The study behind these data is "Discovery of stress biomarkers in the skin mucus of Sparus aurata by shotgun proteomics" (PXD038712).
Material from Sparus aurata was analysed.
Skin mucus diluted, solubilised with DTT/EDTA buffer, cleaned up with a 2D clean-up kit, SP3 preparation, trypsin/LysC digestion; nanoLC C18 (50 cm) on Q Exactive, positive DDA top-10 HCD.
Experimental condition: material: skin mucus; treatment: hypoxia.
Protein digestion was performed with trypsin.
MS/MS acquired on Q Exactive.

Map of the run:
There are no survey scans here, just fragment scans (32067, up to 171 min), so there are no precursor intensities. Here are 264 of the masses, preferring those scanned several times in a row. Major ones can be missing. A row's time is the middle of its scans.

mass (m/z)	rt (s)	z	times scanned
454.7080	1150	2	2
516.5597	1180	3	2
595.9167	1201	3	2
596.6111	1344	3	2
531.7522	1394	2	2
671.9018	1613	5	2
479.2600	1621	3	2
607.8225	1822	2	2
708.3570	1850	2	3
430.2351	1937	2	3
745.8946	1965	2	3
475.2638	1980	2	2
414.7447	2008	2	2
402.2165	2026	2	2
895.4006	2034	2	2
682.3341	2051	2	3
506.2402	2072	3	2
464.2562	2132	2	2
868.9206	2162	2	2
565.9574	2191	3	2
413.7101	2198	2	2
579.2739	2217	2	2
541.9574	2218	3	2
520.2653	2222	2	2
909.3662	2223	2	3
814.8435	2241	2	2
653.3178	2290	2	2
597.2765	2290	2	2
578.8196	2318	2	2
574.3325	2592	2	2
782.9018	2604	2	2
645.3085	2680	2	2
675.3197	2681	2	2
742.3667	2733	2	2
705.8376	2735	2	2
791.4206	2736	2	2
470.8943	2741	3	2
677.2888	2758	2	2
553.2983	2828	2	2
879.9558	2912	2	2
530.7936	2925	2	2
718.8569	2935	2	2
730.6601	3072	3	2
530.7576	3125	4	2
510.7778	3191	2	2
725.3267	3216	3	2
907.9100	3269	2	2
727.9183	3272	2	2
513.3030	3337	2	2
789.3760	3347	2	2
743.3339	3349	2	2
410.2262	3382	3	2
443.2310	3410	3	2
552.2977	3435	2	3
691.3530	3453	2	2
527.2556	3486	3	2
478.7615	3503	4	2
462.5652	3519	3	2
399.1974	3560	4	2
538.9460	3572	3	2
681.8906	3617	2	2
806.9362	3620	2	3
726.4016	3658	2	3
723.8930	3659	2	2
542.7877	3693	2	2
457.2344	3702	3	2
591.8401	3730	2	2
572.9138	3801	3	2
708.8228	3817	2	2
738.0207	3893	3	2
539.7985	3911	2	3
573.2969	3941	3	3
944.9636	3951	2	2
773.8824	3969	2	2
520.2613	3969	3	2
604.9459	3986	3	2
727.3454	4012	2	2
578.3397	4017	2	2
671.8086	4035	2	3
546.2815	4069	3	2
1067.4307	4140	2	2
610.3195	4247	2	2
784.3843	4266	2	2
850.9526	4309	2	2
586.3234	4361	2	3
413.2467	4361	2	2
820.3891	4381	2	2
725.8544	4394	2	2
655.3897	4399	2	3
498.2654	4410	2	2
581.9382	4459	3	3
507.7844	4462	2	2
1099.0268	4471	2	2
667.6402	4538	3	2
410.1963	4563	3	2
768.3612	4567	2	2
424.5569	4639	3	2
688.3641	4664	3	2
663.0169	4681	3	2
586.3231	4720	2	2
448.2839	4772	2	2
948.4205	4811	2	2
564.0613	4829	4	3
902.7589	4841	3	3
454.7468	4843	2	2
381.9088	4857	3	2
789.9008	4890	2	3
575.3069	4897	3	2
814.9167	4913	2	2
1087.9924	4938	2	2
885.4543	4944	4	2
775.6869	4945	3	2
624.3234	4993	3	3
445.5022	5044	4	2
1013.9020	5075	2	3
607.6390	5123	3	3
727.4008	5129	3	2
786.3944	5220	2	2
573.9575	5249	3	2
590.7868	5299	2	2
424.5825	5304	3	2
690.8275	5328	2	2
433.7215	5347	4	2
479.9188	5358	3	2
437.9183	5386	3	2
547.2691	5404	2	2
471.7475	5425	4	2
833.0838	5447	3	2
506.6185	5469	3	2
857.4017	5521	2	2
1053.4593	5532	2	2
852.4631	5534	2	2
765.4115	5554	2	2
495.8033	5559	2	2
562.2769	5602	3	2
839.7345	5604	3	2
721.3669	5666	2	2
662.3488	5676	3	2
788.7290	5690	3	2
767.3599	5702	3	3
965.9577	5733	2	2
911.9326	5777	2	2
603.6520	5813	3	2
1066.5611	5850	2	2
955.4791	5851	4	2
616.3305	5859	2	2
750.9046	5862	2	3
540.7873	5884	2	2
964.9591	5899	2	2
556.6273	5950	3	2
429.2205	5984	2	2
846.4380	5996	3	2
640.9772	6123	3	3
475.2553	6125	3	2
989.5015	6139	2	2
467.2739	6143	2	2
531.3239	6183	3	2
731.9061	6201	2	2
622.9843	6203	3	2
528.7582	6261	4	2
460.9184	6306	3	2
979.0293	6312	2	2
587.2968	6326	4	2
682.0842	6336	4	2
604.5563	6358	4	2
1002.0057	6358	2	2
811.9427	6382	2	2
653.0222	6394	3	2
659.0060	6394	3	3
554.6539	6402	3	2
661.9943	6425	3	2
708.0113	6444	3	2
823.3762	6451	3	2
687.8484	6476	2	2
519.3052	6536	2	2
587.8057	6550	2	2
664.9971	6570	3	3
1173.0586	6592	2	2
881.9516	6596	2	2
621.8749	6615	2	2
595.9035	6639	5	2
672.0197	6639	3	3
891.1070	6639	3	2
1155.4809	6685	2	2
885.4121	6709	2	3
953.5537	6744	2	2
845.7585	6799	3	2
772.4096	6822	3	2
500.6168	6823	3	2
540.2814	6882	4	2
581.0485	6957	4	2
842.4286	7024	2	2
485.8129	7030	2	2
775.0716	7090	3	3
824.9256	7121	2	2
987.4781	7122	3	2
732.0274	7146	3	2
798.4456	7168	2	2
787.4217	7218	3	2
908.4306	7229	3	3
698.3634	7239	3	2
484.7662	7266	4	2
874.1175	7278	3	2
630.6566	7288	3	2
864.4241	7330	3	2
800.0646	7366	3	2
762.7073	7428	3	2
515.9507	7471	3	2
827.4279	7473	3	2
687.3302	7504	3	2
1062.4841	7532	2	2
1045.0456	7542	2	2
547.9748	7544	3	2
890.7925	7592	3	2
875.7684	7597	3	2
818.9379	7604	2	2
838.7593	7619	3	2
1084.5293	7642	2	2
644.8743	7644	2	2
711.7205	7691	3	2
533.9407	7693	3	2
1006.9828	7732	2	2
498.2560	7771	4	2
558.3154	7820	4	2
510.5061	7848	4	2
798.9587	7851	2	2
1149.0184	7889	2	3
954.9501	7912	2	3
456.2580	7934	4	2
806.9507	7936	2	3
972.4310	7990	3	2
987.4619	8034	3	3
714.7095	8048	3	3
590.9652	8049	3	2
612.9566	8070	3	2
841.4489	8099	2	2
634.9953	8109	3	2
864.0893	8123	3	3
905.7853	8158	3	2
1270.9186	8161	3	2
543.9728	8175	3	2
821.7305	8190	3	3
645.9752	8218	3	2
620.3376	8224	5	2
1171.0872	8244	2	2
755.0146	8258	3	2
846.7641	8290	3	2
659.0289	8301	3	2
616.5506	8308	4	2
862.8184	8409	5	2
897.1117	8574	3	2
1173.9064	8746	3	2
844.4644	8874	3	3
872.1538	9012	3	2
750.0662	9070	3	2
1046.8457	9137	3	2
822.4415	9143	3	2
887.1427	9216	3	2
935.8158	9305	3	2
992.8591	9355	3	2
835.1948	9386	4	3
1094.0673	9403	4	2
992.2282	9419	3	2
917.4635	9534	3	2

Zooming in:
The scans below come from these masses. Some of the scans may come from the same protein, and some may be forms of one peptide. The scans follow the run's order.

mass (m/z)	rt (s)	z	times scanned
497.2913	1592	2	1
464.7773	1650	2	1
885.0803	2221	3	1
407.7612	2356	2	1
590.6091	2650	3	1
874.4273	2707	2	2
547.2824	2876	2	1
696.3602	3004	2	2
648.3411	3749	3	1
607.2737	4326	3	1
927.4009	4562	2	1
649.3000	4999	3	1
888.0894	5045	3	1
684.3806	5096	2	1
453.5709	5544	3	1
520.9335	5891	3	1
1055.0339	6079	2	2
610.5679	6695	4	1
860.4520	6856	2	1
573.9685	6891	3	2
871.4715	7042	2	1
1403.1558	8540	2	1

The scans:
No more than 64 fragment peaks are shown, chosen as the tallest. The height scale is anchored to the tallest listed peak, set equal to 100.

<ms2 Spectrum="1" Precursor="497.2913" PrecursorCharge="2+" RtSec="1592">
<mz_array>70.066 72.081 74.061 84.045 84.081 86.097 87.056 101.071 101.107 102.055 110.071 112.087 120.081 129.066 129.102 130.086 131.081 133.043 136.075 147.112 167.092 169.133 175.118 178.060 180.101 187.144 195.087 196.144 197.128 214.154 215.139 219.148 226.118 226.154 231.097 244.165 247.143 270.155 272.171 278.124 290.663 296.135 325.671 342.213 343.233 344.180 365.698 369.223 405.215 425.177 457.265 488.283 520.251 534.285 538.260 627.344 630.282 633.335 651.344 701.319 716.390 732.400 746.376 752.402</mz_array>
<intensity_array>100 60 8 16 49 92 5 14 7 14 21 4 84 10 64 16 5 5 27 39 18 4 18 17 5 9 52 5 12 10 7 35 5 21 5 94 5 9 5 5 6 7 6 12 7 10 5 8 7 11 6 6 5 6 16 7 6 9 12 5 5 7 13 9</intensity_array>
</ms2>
ID: GHTEIIVPK [firm, 99%]
Source protein: Ubiquitin-like modifier-activating enzyme 6 (UBA6, A0A671UDF8)
Ion assignments:
imm P	70.066
y2	244.165
imm L/I	86.097
y1-H2O	129.102
imm V	72.081
b2	195.087
imm K-NH3	84.081
y1	147.112
y2-H2O	226.154
imm H	110.071
a2	167.092
imm E-H2O	84.045
b5	538.260
y1-NH3	130.086
imm E	102.055
b6	651.344
internal-VP	197.128
b4	425.177
internal-TEI	344.180
b6-H2O	633.335
imm T	74.061
imm K	101.107
y3	343.233
b3	296.135
b7-H2O	732.400
parent-H2O^2	488.283
internal-TEII	457.265
b5-H2O	520.251
internal-TE	231.097
b3-H2O	278.124
internal-VP-CO	169.133

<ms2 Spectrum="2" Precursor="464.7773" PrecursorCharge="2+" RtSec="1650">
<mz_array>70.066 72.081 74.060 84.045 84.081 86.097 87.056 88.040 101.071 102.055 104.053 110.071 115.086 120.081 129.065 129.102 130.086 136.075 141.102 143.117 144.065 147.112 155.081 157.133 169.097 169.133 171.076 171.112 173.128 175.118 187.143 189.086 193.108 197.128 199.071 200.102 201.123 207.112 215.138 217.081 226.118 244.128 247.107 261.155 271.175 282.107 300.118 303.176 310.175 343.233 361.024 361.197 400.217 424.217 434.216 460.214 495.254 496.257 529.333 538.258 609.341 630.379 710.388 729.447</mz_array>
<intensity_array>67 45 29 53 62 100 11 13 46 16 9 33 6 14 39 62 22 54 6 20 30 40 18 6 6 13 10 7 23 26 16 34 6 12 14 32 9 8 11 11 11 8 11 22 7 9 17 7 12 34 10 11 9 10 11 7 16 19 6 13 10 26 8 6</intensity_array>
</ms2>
ID: GAAVTSVPVK [firm, 99%]
Source protein: Zinc finger CCCH-type containing 11A (zc3h11a, A0A671UBU3)
Ion assignments:
imm P	70.066
y1-H2O	129.102
imm K-NH3	84.081
a2	101.071
imm V	72.081
y1	147.112
b2	129.065
y3	343.233
b3	200.102
imm T	74.060
y6	630.379
y1-NH3	130.086
b5	400.217
y7	729.447
y5	529.333

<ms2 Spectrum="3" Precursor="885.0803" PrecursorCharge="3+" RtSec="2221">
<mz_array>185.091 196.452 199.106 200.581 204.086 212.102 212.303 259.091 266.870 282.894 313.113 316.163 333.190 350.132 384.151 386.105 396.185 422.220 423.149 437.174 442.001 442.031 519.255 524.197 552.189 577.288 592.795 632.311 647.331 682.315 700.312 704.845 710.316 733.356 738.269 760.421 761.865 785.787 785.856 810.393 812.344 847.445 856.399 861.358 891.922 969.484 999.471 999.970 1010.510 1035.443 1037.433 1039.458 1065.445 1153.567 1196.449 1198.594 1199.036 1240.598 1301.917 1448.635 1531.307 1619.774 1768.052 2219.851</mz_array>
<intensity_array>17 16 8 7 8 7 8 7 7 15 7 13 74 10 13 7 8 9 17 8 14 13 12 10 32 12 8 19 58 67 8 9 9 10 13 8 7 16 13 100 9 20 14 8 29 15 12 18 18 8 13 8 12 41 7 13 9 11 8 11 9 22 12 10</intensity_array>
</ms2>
ID: GARDQQGSAYPGGPASPSLSHGNSQAR [good, 90%]
Source protein: MAP/microtubule affinity-regulating kinase 3 (MARK2, A0A671TNB3)
Ion assignments:
y17^2	810.393
y11	1153.567
y18^2	891.922
y17	1619.774
y6	632.311
y21^2 M+1	999.970
y9	969.484
y8	856.399
y11^2	577.288
y21^2	999.471
y12	1240.598
y15^2	733.356
y14^2	704.845
internal-PGG	212.102
y16^2	761.865

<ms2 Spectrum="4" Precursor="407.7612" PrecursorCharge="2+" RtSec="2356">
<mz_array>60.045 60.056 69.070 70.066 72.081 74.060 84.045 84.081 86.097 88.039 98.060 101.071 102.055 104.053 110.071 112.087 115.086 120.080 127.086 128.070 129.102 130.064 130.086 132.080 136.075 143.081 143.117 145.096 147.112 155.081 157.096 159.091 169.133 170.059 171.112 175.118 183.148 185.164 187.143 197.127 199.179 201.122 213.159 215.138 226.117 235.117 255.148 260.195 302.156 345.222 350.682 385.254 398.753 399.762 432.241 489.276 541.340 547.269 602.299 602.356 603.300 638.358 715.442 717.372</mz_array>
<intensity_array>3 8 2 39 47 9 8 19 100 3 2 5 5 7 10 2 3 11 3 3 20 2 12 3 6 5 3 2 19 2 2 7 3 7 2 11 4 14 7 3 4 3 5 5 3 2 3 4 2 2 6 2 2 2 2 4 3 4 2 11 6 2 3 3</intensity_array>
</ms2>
ID: VLLTNVR [fair, 80%]
Source protein: Bifunctional coenzyme A synthase (COASY, A0A671YIP6), if the peptide is right
Ion assignments:
imm L/I	86.097
imm V	72.081
a2	185.164
y5	602.356
y1	175.118
imm T	74.060
b2	213.159
y4	489.276
y6	715.442
imm R-NH3	112.087
parent-H2O^2	398.753

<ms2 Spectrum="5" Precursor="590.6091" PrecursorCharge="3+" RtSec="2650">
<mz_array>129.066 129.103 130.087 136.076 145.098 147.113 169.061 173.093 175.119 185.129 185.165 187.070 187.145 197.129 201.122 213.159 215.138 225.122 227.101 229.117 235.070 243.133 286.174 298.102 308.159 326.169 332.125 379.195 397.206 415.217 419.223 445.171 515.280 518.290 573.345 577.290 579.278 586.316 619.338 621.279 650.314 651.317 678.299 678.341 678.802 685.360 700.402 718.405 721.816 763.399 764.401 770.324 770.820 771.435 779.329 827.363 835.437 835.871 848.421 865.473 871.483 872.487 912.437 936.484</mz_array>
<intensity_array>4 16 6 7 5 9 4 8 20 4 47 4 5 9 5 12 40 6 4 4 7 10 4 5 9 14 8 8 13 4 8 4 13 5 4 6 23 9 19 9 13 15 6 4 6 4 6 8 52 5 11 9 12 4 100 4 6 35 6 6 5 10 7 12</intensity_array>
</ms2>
ID: VLDSNSC[Carbamidomethyl]EYELRER [firm, 99%]
Source protein: MAP/microtubule affinity-regulating kinase 3 (MARK2, A0A671TNB3)
Ion assignments:
y12^2	779.329
y11^2	721.816
a2	185.165
internal-EL-CO	215.138
y13^2	835.871
y1	175.119
b4-H2O	397.206
y12-NH3^2	770.820
b2	213.159
internal-EL	243.133
y9^2	621.279
y12-H2O^2	770.324
imm Y	136.076
y10^2 M+1	678.802
internal-EL-H2O	225.122
y6-NH3	848.421
y10^2	678.299
internal-LD-CO	201.122
y4	573.345
y5-NH3	685.360
b4	415.217
internal-LD	229.117
y13-NH3^2	827.363

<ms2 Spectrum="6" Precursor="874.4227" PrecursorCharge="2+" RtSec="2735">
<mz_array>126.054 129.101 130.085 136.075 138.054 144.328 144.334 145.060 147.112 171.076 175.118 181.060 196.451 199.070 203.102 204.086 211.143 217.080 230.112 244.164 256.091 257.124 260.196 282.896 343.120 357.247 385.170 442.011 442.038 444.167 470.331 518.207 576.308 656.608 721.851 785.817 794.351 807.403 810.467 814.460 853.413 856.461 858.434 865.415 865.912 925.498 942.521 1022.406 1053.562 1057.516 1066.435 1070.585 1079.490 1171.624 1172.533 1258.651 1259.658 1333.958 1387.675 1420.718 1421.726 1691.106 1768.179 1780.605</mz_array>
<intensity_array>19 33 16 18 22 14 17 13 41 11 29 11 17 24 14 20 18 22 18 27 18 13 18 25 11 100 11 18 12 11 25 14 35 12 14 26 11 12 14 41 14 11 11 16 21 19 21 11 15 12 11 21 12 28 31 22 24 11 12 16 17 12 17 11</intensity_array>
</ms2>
ID: GSESESTQQGSAELPLK [firm, 99%]
Source protein: FHF complex subunit HOOK interacting protein 1A (FHIP1A, A0A671YU57)
Ion assignments:
y3	357.247
y8	814.460
y1	147.112
y1-H2O	129.101
y11	1171.624
y4	470.331
y12 M+1	1259.658
y12	1258.651
parent-H2O^2 M+1	865.912
y9	942.521
y10	1070.585
y9-NH3	925.498
b3-H2O	256.091
y2	260.196
parent-H2O^2	865.415
y1-NH3	130.085
b2	145.060
b4-H2O	343.120

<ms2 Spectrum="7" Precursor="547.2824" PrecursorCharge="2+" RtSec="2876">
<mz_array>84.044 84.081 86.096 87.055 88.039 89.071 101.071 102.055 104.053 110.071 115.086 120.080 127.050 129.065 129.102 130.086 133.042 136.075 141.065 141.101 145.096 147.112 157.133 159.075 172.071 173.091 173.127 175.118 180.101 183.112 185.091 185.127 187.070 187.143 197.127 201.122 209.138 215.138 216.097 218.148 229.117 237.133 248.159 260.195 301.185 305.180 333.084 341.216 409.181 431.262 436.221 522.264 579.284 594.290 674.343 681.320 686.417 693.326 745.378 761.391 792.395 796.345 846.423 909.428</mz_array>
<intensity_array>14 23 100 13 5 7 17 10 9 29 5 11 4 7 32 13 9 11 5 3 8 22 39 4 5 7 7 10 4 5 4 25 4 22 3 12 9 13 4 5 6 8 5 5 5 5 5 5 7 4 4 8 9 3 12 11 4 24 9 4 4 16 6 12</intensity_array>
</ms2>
ID: ALLDSGTMGTK [firm, 99%]
Source protein: Ubiquitin-like modifier-activating enzyme 6 (UBA6, A0A671UDF8)
Ion assignments:
imm L/I	86.096
a2	157.133
y1-H2O	129.102
b2	185.127
imm K-NH3	84.081
y1	147.112
y8	796.345
y1-NH3	130.086
y9	909.428
y7	681.320
imm M	104.053
y3	305.180
imm D	88.039
y2	248.159
y4	436.221
y6	594.290

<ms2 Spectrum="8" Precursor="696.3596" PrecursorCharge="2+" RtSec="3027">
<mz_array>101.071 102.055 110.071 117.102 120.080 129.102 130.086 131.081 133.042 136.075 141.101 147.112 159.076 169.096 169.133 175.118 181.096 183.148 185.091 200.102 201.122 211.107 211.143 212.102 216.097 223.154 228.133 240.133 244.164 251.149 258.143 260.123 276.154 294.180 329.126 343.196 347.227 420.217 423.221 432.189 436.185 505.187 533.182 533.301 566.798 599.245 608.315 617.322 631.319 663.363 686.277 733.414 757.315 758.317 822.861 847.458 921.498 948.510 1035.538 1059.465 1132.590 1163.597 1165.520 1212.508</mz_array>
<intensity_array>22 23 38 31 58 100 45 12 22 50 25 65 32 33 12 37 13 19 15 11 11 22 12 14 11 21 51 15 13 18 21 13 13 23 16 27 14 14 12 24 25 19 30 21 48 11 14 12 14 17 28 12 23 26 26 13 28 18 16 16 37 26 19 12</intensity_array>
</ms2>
ID: SATPSTNSILSTGR [firm, 99%]
Source protein: MAP/microtubule affinity-regulating kinase 3 (MARK2, A0A671TNB3)
Ion assignments:
y11^2	566.798
y1	175.118
y11	1132.590
b2	159.076
y5	533.301
y9	948.510
y10	1035.538
y12-H2O^2	608.315
y4	420.217
y8	847.458
b3	260.123
y12^2	617.322
a2	131.081
y7	733.414

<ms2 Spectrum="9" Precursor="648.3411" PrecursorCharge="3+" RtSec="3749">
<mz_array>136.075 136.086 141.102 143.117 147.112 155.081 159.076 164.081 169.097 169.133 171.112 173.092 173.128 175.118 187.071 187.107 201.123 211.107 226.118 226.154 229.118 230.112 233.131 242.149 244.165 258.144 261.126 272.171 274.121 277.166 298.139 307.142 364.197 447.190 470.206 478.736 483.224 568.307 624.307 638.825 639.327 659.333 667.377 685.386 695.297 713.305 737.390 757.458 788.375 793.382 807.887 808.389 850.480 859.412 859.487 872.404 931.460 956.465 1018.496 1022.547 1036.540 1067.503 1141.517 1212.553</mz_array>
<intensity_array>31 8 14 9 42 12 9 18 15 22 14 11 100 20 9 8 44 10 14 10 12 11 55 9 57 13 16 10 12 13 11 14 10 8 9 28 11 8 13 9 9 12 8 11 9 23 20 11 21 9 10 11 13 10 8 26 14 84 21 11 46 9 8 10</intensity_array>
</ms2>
ID: LGLSAGSVATQPAETNAEPK at M+2 [good, 90%]
Source protein: Zinc finger CCCH-type containing 11A (zc3h11a, A0A671UBU3)
Ion assignments:
y9	956.465
y2	244.165
y1	147.112
y9^2	478.736
y7	788.375
b2	171.112
internal-GLS	258.144
y6	659.333
internal-PAE	298.139
b8	685.386
y2-H2O	226.154
y8	859.412
a2	143.117
y10-NH3	1067.503
y3^2	187.107
b8-H2O	667.377
b7-H2O	568.307

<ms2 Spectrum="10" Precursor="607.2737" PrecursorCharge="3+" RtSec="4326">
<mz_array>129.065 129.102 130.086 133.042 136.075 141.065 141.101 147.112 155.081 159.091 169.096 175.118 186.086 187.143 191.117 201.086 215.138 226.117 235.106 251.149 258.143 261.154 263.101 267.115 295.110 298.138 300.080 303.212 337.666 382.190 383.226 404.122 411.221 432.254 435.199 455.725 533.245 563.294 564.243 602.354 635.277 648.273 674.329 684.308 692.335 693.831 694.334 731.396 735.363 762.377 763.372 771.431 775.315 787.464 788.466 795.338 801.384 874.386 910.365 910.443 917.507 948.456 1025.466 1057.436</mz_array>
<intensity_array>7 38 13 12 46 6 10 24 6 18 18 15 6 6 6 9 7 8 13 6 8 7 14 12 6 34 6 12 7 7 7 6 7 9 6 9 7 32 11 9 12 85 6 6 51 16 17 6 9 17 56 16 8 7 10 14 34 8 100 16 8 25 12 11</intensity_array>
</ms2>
ID: RMTGSDFDFAEMERK [firm, 99%]
Source protein: Rab GDP dissociation inhibitor (GDI2, A0A671WSN2)
Ion assignments:
b8	910.365
b6	648.273
y6	763.372
y5	692.335
y1-H2O	129.102
y4	563.294
y1	147.112
y7	910.443
b7	795.338
internal-DF	263.101
y1-NH3	130.086
internal-DF-CO	235.106
y8	1025.466
y10-H2O^2	635.277
y2	303.212
b9	1057.436
y7^2	455.725
y3	432.254
internal-AE	201.086
b5	533.245
y6^2	382.190
y5-H2O^2	337.666
y5-H2O	674.329

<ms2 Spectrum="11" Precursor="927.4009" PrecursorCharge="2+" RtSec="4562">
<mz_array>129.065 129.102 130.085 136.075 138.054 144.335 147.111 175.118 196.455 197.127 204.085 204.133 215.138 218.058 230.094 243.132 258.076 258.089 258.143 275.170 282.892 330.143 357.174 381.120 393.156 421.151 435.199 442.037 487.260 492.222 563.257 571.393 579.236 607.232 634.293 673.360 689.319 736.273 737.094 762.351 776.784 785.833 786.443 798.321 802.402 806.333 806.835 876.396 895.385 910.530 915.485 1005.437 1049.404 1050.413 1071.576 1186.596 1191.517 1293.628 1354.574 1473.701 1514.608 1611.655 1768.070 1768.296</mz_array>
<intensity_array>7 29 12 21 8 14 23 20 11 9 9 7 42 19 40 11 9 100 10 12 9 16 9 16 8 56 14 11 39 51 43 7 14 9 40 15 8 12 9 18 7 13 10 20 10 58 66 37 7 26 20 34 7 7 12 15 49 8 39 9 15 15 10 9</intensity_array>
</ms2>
ID: EIPC[Carbamidomethyl]YWENQAAGC[Carbamidomethyl]QK [firm, 99%]
Source protein: Zinc finger CCCH-type containing 11A (zc3h11a, A0A671UBU3)
Ion assignments:
internal-PC[Carbamidomethyl]	258.089
y13^2 M+1	806.835
y13^2	806.333
internal-PC[Carbamidomethyl]Y	421.151
y4	492.222
y10	1191.517
y5	563.257
a2	215.138
internal-PC[Carbamidomethyl]-CO	230.094
y6	634.293
y11	1354.574
y8	876.396
y9	1005.437
y1-H2O	129.102
y1	147.111
imm Y	136.075
internal-GC[Carbamidomethyl]	218.058
y7	762.351
y13	1611.655
y12	1514.608
y3	435.199
y2	275.170
y1-NH3	130.085
internal-PC[Carbamidomethyl]YWE	736.273
b2	243.132
y2-NH3	258.143
internal-PC[Carbamidomethyl]YW	607.232
internal-AG	129.065

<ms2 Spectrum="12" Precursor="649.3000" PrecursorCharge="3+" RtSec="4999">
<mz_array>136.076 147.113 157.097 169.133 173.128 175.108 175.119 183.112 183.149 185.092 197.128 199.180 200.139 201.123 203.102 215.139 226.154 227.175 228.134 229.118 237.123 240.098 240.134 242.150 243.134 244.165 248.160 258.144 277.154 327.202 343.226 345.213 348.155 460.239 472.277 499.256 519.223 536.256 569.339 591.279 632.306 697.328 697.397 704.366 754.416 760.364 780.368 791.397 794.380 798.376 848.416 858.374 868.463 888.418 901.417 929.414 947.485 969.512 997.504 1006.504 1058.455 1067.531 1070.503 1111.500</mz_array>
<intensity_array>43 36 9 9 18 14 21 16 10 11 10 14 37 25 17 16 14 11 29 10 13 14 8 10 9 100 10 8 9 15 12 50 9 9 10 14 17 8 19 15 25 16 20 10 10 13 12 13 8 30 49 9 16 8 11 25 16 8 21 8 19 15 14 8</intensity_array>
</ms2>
ID: TYRFETMEQQLC[Carbamidomethyl]DPK [firm, 99%]
Source protein: Ubiquitin-like modifier-activating enzyme 6 (UBA6, A0A671UDF8)
Ion assignments:
y2	244.165
imm Y	136.076
y1	147.113
b6	798.376
y5	632.306
b7	929.414
b8	1058.455
y4	519.223
b5	697.328
y2-H2O	226.154
a2	237.123
y6	760.364
b6-H2O	780.368
a7	901.417
y7	888.418
Probable second peptide in the scan: IRDALQGNEVGSIMDPTK, charge 3, m/z 648.67; its peaks: y2 248.160, y3 345.213, y4 460.239, b5 569.339, y5 591.279, b6 697.397, y6 704.366, b7 754.416, y7 791.397, y8 848.416, b8 868.463, y9 947.485, b9 997.504

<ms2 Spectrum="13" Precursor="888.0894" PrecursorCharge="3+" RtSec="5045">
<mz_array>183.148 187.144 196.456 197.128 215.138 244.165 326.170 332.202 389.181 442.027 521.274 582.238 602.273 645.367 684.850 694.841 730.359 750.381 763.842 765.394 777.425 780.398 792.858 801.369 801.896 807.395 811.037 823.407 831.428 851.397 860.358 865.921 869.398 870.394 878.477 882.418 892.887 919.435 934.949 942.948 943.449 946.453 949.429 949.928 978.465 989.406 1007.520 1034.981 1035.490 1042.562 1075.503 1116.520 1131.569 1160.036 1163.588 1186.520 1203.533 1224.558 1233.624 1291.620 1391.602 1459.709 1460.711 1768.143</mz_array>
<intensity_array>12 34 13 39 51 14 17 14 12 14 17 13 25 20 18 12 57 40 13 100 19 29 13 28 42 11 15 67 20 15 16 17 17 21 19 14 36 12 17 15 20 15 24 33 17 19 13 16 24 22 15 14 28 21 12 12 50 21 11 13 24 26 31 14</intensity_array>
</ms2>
ID: LTESYNSHRDPPEEEIPFC[Carbamidomethyl]TLK [firm, 99%]
Source protein: Ubiquitin-like modifier-activating enzyme 6 (UBA6, A0A671UDF8)
Ion assignments:
y6	765.394
y12^2	730.359
b2	215.138
b10	1203.533
b2-H2O	197.128
b15^2	892.887
a2	187.144
b16^2 M+1	949.928
y12 M+1	1460.711
y12	1459.709
b10^2	602.273
b16^2	949.429
y17^2 M+1	1035.490
y19^2	1160.036
y20^2	1224.558
y7	878.477
y4	521.274
y14^2	865.921
b3-H2O	326.170
y17^2	1034.981
y18^2	1116.520
internal-PPEEE	582.238
y8	1007.520
b13^2	763.842
Probable second peptide in the scan: EIGNLLHPSVPISNDEDADNKVER, charge 3, m/z 887.78; its peaks: y5 645.367, b7 777.425, y7 831.428, y8 946.453, y9 1075.503, y12 1391.602

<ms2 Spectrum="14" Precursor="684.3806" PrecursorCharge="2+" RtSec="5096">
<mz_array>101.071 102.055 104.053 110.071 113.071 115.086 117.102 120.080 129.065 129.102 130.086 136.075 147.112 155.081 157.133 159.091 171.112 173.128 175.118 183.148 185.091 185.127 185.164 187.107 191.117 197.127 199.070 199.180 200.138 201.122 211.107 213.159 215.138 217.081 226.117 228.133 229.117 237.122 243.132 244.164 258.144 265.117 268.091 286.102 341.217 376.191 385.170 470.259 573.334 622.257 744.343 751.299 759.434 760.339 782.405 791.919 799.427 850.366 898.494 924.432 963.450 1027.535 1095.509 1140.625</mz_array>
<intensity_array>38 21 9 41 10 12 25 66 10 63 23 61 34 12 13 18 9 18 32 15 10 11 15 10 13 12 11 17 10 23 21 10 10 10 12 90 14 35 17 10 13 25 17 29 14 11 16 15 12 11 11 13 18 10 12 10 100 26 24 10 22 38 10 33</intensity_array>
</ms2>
ID: VQIEVPETSLPR [firm, 99%]
Source protein: Uncharacterized LOC115594137 (si:dkey-250d21.1, A0A671VPK0)
Ion assignments:
y7	799.427
b2	228.133
imm Q	101.071
y9	1027.535
y10	1140.625
y1	175.118
y8	898.494
b2-NH3	211.107
imm E	102.055
b4	470.259
b3	341.217
y5	573.334
y7-NH3	782.405
a2	200.138

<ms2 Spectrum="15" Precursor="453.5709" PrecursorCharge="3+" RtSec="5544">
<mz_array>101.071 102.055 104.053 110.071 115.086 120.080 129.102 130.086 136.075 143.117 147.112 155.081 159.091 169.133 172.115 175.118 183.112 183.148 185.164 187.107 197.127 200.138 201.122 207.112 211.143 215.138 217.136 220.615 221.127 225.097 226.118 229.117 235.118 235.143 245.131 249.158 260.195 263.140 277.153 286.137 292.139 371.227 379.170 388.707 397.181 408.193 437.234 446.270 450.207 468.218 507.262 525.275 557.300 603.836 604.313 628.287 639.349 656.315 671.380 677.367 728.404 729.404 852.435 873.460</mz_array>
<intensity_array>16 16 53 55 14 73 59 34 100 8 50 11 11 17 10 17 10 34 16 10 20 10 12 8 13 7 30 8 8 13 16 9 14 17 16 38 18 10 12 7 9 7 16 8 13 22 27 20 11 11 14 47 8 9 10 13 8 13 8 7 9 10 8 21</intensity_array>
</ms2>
ID: MLYVPVMPGHSK [firm, 99%]
Source protein: Ubiquitin-like modifier-activating enzyme 6 (UBA6, A0A671UDF8)
Ion assignments:
imm Y	136.075
y1-H2O	129.102
imm H	110.071
imm M	104.053
y1	147.112
y5	525.275
y1-NH3	130.086
a2	217.136
b3	408.193
internal-PGHS	379.170
b2	245.131
b4	507.262
y6	656.315
y5^2	263.140
b5	604.313
internal-PGH	292.139
y8	852.435

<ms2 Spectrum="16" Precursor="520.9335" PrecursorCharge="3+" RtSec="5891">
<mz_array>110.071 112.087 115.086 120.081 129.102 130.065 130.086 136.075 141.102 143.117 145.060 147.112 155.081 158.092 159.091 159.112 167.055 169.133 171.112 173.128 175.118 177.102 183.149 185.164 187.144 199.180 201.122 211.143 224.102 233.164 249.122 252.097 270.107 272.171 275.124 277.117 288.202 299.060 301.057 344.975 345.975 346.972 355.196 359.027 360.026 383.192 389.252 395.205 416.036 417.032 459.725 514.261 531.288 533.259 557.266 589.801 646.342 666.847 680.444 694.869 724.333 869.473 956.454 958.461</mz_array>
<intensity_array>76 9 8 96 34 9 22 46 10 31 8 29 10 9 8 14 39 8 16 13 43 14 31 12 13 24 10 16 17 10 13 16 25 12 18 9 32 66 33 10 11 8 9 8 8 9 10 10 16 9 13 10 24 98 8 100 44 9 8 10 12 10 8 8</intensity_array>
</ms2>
ID: DGPLIFEETMRPR [firm, 99%]
Source protein: Zinc finger CCCH-type containing 11A (zc3h11a, A0A671UBU3)
Ion assignments:
y9^2	589.801
y8^2	533.259
imm F	120.081
y10^2	646.342
y1	175.118
b3	270.107
b3-H2O	252.097
y7^2	459.725
y2	272.171
y11^2	694.869
y6^2	395.205
a4	355.196
y1-NH3	158.092
imm R-NH3	112.087
b4	383.192
a2	145.060

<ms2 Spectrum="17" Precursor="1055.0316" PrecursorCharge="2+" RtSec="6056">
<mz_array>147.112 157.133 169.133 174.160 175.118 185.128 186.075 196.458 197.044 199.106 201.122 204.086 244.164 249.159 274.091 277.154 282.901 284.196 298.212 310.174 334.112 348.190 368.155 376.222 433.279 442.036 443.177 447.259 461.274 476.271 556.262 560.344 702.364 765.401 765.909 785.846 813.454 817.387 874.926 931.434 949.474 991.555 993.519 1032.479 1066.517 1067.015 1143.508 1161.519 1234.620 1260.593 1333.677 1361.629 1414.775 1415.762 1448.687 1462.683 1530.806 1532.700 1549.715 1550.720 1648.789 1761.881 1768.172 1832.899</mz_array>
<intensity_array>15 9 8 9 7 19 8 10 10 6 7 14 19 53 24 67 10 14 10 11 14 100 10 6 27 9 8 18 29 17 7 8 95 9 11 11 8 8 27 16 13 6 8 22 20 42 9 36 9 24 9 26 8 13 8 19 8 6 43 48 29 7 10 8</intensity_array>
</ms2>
ID: YIAIVSTTVETNDPESEIK [firm, 99%]
Source protein: Rab GDP dissociation inhibitor (GDI2, A0A671WSN2)
Ion assignments:
b3	348.190
y6	702.364
b2	277.154
a2	249.159
y14 M+1	1550.720
y14	1549.715
y10	1161.519
y15	1648.789
b4	461.274
a4	433.279
y12	1361.629
y11	1260.593
y9	1032.479
internal-IA	185.128
y13	1462.683
y4	476.271
y8	931.434
y1	147.112
internal-AIV	284.196
internal-IAI	298.212
internal-IA-CO	157.133
y10-H2O	1143.508
y7	817.387
internal-PESE	443.177
y17	1832.899
b5	560.344
internal-TV	201.122
internal-PESEI	556.262
y16	1761.881
y14-NH3	1532.700

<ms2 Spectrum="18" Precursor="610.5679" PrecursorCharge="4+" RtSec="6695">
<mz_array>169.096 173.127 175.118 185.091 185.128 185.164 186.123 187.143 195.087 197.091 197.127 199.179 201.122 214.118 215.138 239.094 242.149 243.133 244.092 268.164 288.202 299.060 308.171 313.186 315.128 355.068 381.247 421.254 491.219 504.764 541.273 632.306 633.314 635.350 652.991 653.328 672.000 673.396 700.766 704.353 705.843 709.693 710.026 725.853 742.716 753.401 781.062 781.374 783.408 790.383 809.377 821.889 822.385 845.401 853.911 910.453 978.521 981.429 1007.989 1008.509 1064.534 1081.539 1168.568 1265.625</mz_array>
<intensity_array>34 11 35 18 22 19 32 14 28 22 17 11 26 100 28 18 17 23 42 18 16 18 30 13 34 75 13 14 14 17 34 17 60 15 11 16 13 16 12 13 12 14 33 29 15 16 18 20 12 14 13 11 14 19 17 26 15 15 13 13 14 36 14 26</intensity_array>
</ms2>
ID: VNVLGHLQQGGAPSPFDRNFGTK [good, 90%]
Source protein: ATP-dependent 6-phosphofructokinase (PFKL, A0A671Z490)
Ion assignments:
b2	214.118
y11^2	633.314
y9	1081.539
y9^2	541.273
y20^3 M+1	710.026
a2	186.123
internal-LGH	308.171
y14^2	725.853
y17^2	910.453
y11	1265.625
b2-NH3	197.091
y15-NH3^2	781.374
y16-NH3^2	845.401
y16^2	853.911
y18^3 M+1	653.328
y21^3	742.716
y10	1168.568
y20^3	709.693
internal-LGHL	421.254
b3	313.186
y19^3	672.000
y18^3	652.991

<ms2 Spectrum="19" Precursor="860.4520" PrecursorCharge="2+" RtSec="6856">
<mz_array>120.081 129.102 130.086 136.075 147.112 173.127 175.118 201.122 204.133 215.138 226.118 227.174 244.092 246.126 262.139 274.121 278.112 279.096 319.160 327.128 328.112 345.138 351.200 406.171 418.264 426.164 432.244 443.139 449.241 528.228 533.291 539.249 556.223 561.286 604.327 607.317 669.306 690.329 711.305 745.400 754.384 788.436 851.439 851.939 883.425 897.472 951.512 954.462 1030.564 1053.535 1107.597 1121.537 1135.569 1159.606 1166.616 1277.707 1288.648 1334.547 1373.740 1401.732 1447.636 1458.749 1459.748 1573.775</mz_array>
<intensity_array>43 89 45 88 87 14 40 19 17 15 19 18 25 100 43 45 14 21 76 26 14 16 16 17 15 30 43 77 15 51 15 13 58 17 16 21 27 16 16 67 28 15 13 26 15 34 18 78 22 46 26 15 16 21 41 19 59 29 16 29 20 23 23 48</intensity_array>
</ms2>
ID: YNQLLRIEEELGDK [firm, 99%]
Source protein: phosphopyruvate hydratase (ENO1, A0A671TRG5)
Ion assignments:
y1-H2O	129.102
imm Y	136.075
y1	147.112
y3	319.160
b10	1288.648
b13	1573.775
y1-NH3	130.086
y4	432.244
y2	262.139
b11	1401.732
parent-NH3^2	851.939
b12 M+1	1459.748
b12	1458.749
b8	1030.564
b9	1159.606
y5	561.286
b3	406.171
a11	1373.740
y6	690.329
b6	788.436
b2	278.112
parent-H2O^2	851.439

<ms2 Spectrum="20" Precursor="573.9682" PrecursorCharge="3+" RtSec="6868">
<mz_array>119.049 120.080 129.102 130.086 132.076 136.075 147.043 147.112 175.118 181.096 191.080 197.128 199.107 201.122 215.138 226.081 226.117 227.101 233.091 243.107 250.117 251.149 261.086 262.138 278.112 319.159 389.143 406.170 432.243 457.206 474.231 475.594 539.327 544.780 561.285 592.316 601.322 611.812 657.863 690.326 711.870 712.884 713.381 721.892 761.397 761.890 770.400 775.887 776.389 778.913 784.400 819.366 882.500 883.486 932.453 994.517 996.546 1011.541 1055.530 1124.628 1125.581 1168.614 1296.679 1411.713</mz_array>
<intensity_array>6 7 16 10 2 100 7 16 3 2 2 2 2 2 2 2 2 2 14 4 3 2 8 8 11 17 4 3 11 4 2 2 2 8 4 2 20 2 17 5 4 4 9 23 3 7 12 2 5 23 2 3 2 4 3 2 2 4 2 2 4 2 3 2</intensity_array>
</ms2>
Same neutral mass as scan 19, at another charge and at about the same time. Recurring here: scan 19's b2, b3, y1, y2, y3, y4, y5 and y6.
ID: YNQLLRIEEELGDK [firm, 99%]
Source protein: phosphopyruvate hydratase (ENO1, A0A671TRG5)
Ion assignments:
imm Y	136.075
y12^2	721.892
y13^2	778.913
y10^2	601.322
y11^2	657.863
y3	319.159
y1	147.112
y1-H2O	129.102
y13-NH3^2	770.400
y4	432.243
b2	278.112
y1-NH3	130.086
y12-NH3^2	713.381
y2	262.138
y9^2	544.780
b2-NH3	261.086
y6	690.326
y12-H2O^2	712.884
y5	561.285
b3-NH3	389.143
internal-NQ	243.107
y7	819.366
a2	250.117
b3	406.170
y8	932.453
y10-H2O^2	592.316

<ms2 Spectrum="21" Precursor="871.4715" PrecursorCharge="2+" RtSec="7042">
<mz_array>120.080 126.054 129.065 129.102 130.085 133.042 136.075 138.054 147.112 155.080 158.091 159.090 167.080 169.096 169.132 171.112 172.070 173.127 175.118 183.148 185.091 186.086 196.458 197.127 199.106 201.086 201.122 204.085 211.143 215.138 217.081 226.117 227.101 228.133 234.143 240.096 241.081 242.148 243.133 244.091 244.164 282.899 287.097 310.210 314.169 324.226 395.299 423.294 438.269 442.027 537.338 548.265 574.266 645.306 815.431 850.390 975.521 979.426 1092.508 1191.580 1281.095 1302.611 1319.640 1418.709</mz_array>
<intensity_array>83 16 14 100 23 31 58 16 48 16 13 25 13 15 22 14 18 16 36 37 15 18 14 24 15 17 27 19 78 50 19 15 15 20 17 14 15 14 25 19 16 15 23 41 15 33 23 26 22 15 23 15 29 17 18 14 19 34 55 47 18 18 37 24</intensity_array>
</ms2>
ID: IPLVQVIENSTGQESK [firm, 99%]
Source protein: MAP/microtubule affinity-regulating kinase 3 (MARK2, A0A671TNB3)
Ion assignments:
y1-H2O	129.102
b2	211.143
y10	1092.508
y1	147.112
y11	1191.580
internal-PLV	310.210
y12	1319.640
a2	183.148
y9	979.426
b3	324.226
b4	423.294
y13	1418.709
internal-PLVQV	537.338
a4	395.299
y1-NH3	130.085
internal-PLVQ	438.269
y12-NH3	1302.611
y2	234.143
y5	548.265
y8	850.390

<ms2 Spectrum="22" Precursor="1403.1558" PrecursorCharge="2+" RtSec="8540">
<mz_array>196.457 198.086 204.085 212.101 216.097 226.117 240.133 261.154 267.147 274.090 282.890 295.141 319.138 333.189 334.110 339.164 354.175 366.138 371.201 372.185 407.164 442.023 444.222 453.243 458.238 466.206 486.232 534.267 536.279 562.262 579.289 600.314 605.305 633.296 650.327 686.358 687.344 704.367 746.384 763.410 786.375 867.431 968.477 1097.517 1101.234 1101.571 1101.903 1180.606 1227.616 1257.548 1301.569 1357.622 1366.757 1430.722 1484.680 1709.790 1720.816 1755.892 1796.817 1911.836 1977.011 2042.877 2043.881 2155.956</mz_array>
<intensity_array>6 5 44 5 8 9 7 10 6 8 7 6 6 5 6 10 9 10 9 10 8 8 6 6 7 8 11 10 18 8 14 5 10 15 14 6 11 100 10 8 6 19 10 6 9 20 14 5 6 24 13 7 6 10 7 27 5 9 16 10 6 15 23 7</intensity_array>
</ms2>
ID: FFGNLAIMDSPQQVC[Carbamidomethyl]ETYPAFQNK [firm, 99%]
Source protein: 26S proteasome non-ATPase regulatory subunit 5 (PSMD5, A0A671W8D0)
Ion assignments:
y6	704.367
y14	1709.790
y10	1257.548
y17 M+1	2043.881
y7	867.431
y4	536.279
y15	1796.817
b6-NH3	633.296
y17	2042.877
b6	650.327
b5	579.289
y6-NH3	687.344
y8	968.477
y3-NH3	372.185
y16	1911.836
y2	261.154
b7-NH3	746.384
internal-PQ	226.117
y3-H2O	371.201
internal-PQQ	354.175
b7	763.410
b4	466.206
b5-NH3	562.262
y18	2155.956
y12	1484.680
a2	267.147
internal-PQQV	453.243
y9	1097.517
internal-FGN	319.138
b2	295.141
internal-PAFQ	444.222

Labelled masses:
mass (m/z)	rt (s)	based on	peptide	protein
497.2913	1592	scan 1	GHTEIIVPK	UBA6
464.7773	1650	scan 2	GAAVTSVPVK	zc3h11a
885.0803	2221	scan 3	GARDQQGSAYPGGPASPSLSHGNSQAR	MARK2
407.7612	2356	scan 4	VLLTNVR (uncertain)	COASY, if the peptide is right
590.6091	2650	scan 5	VLDSNSC[Carbamidomethyl]EYELRER	MARK2
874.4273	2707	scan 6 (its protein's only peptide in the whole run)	GSESESTQQGSAELPLK	FHIP1A (rests on one peptide)
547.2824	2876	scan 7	ALLDSGTMGTK	UBA6
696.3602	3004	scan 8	SATPSTNSILSTGR	MARK2
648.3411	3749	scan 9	LGLSAGSVATQPAETNAEPK at M+2	zc3h11a
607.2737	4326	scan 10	RMTGSDFDFAEMERK	GDI2
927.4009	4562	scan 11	EIPC[Carbamidomethyl]YWENQAAGC[Carbamidomethyl]QK	zc3h11a
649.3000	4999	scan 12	TYRFETMEQQLC[Carbamidomethyl]DPK	UBA6
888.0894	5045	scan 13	LTESYNSHRDPPEEEIPFC[Carbamidomethyl]TLK	UBA6
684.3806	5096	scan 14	VQIEVPETSLPR	si:dkey-250d21.1
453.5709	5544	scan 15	MLYVPVMPGHSK	UBA6
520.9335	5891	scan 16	DGPLIFEETMRPR	zc3h11a
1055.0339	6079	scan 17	YIAIVSTTVETNDPESEIK	GDI2
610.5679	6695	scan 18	VNVLGHLQQGGAPSPFDRNFGTK	PFKL
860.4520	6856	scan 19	YNQLLRIEEELGDK	ENO1
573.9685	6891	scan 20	YNQLLRIEEELGDK	ENO1
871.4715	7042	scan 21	IPLVQVIENSTGQESK	MARK2
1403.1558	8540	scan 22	FFGNLAIMDSPQQVC[Carbamidomethyl]ETYPAFQNK	PSMD5

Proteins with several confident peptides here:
- Scans 1, 7, 12, 13 and 15: 5 peptides of Ubiquitin-like modifier-activating enzyme 6 (UBA6, A0A671UDF8). These scans cover residues 260-274, 552-593 and 959-970 of its 1021 residues.
- Scans 2, 9, 11 and 16: 4 peptides of Zinc finger CCCH-type containing 11A (zc3h11a, A0A671UBU3). These scans cover residues 95-109, 272-284, 340-359 and 658-667 of its 930 residues.
- Scans 3, 5, 8 and 21: 4 peptides of MAP/microtubule affinity-regulating kinase 3 (MARK2, A0A671TNB3). These scans cover residues 5-20, 451-464, 580-606 and 719-732 of its 790 residues.
- Scans 10 and 17: 2 peptides of Rab GDP dissociation inhibitor (GDI2, A0A671WSN2). These scans cover residues 349-367 and 423-437 of its 446 residues.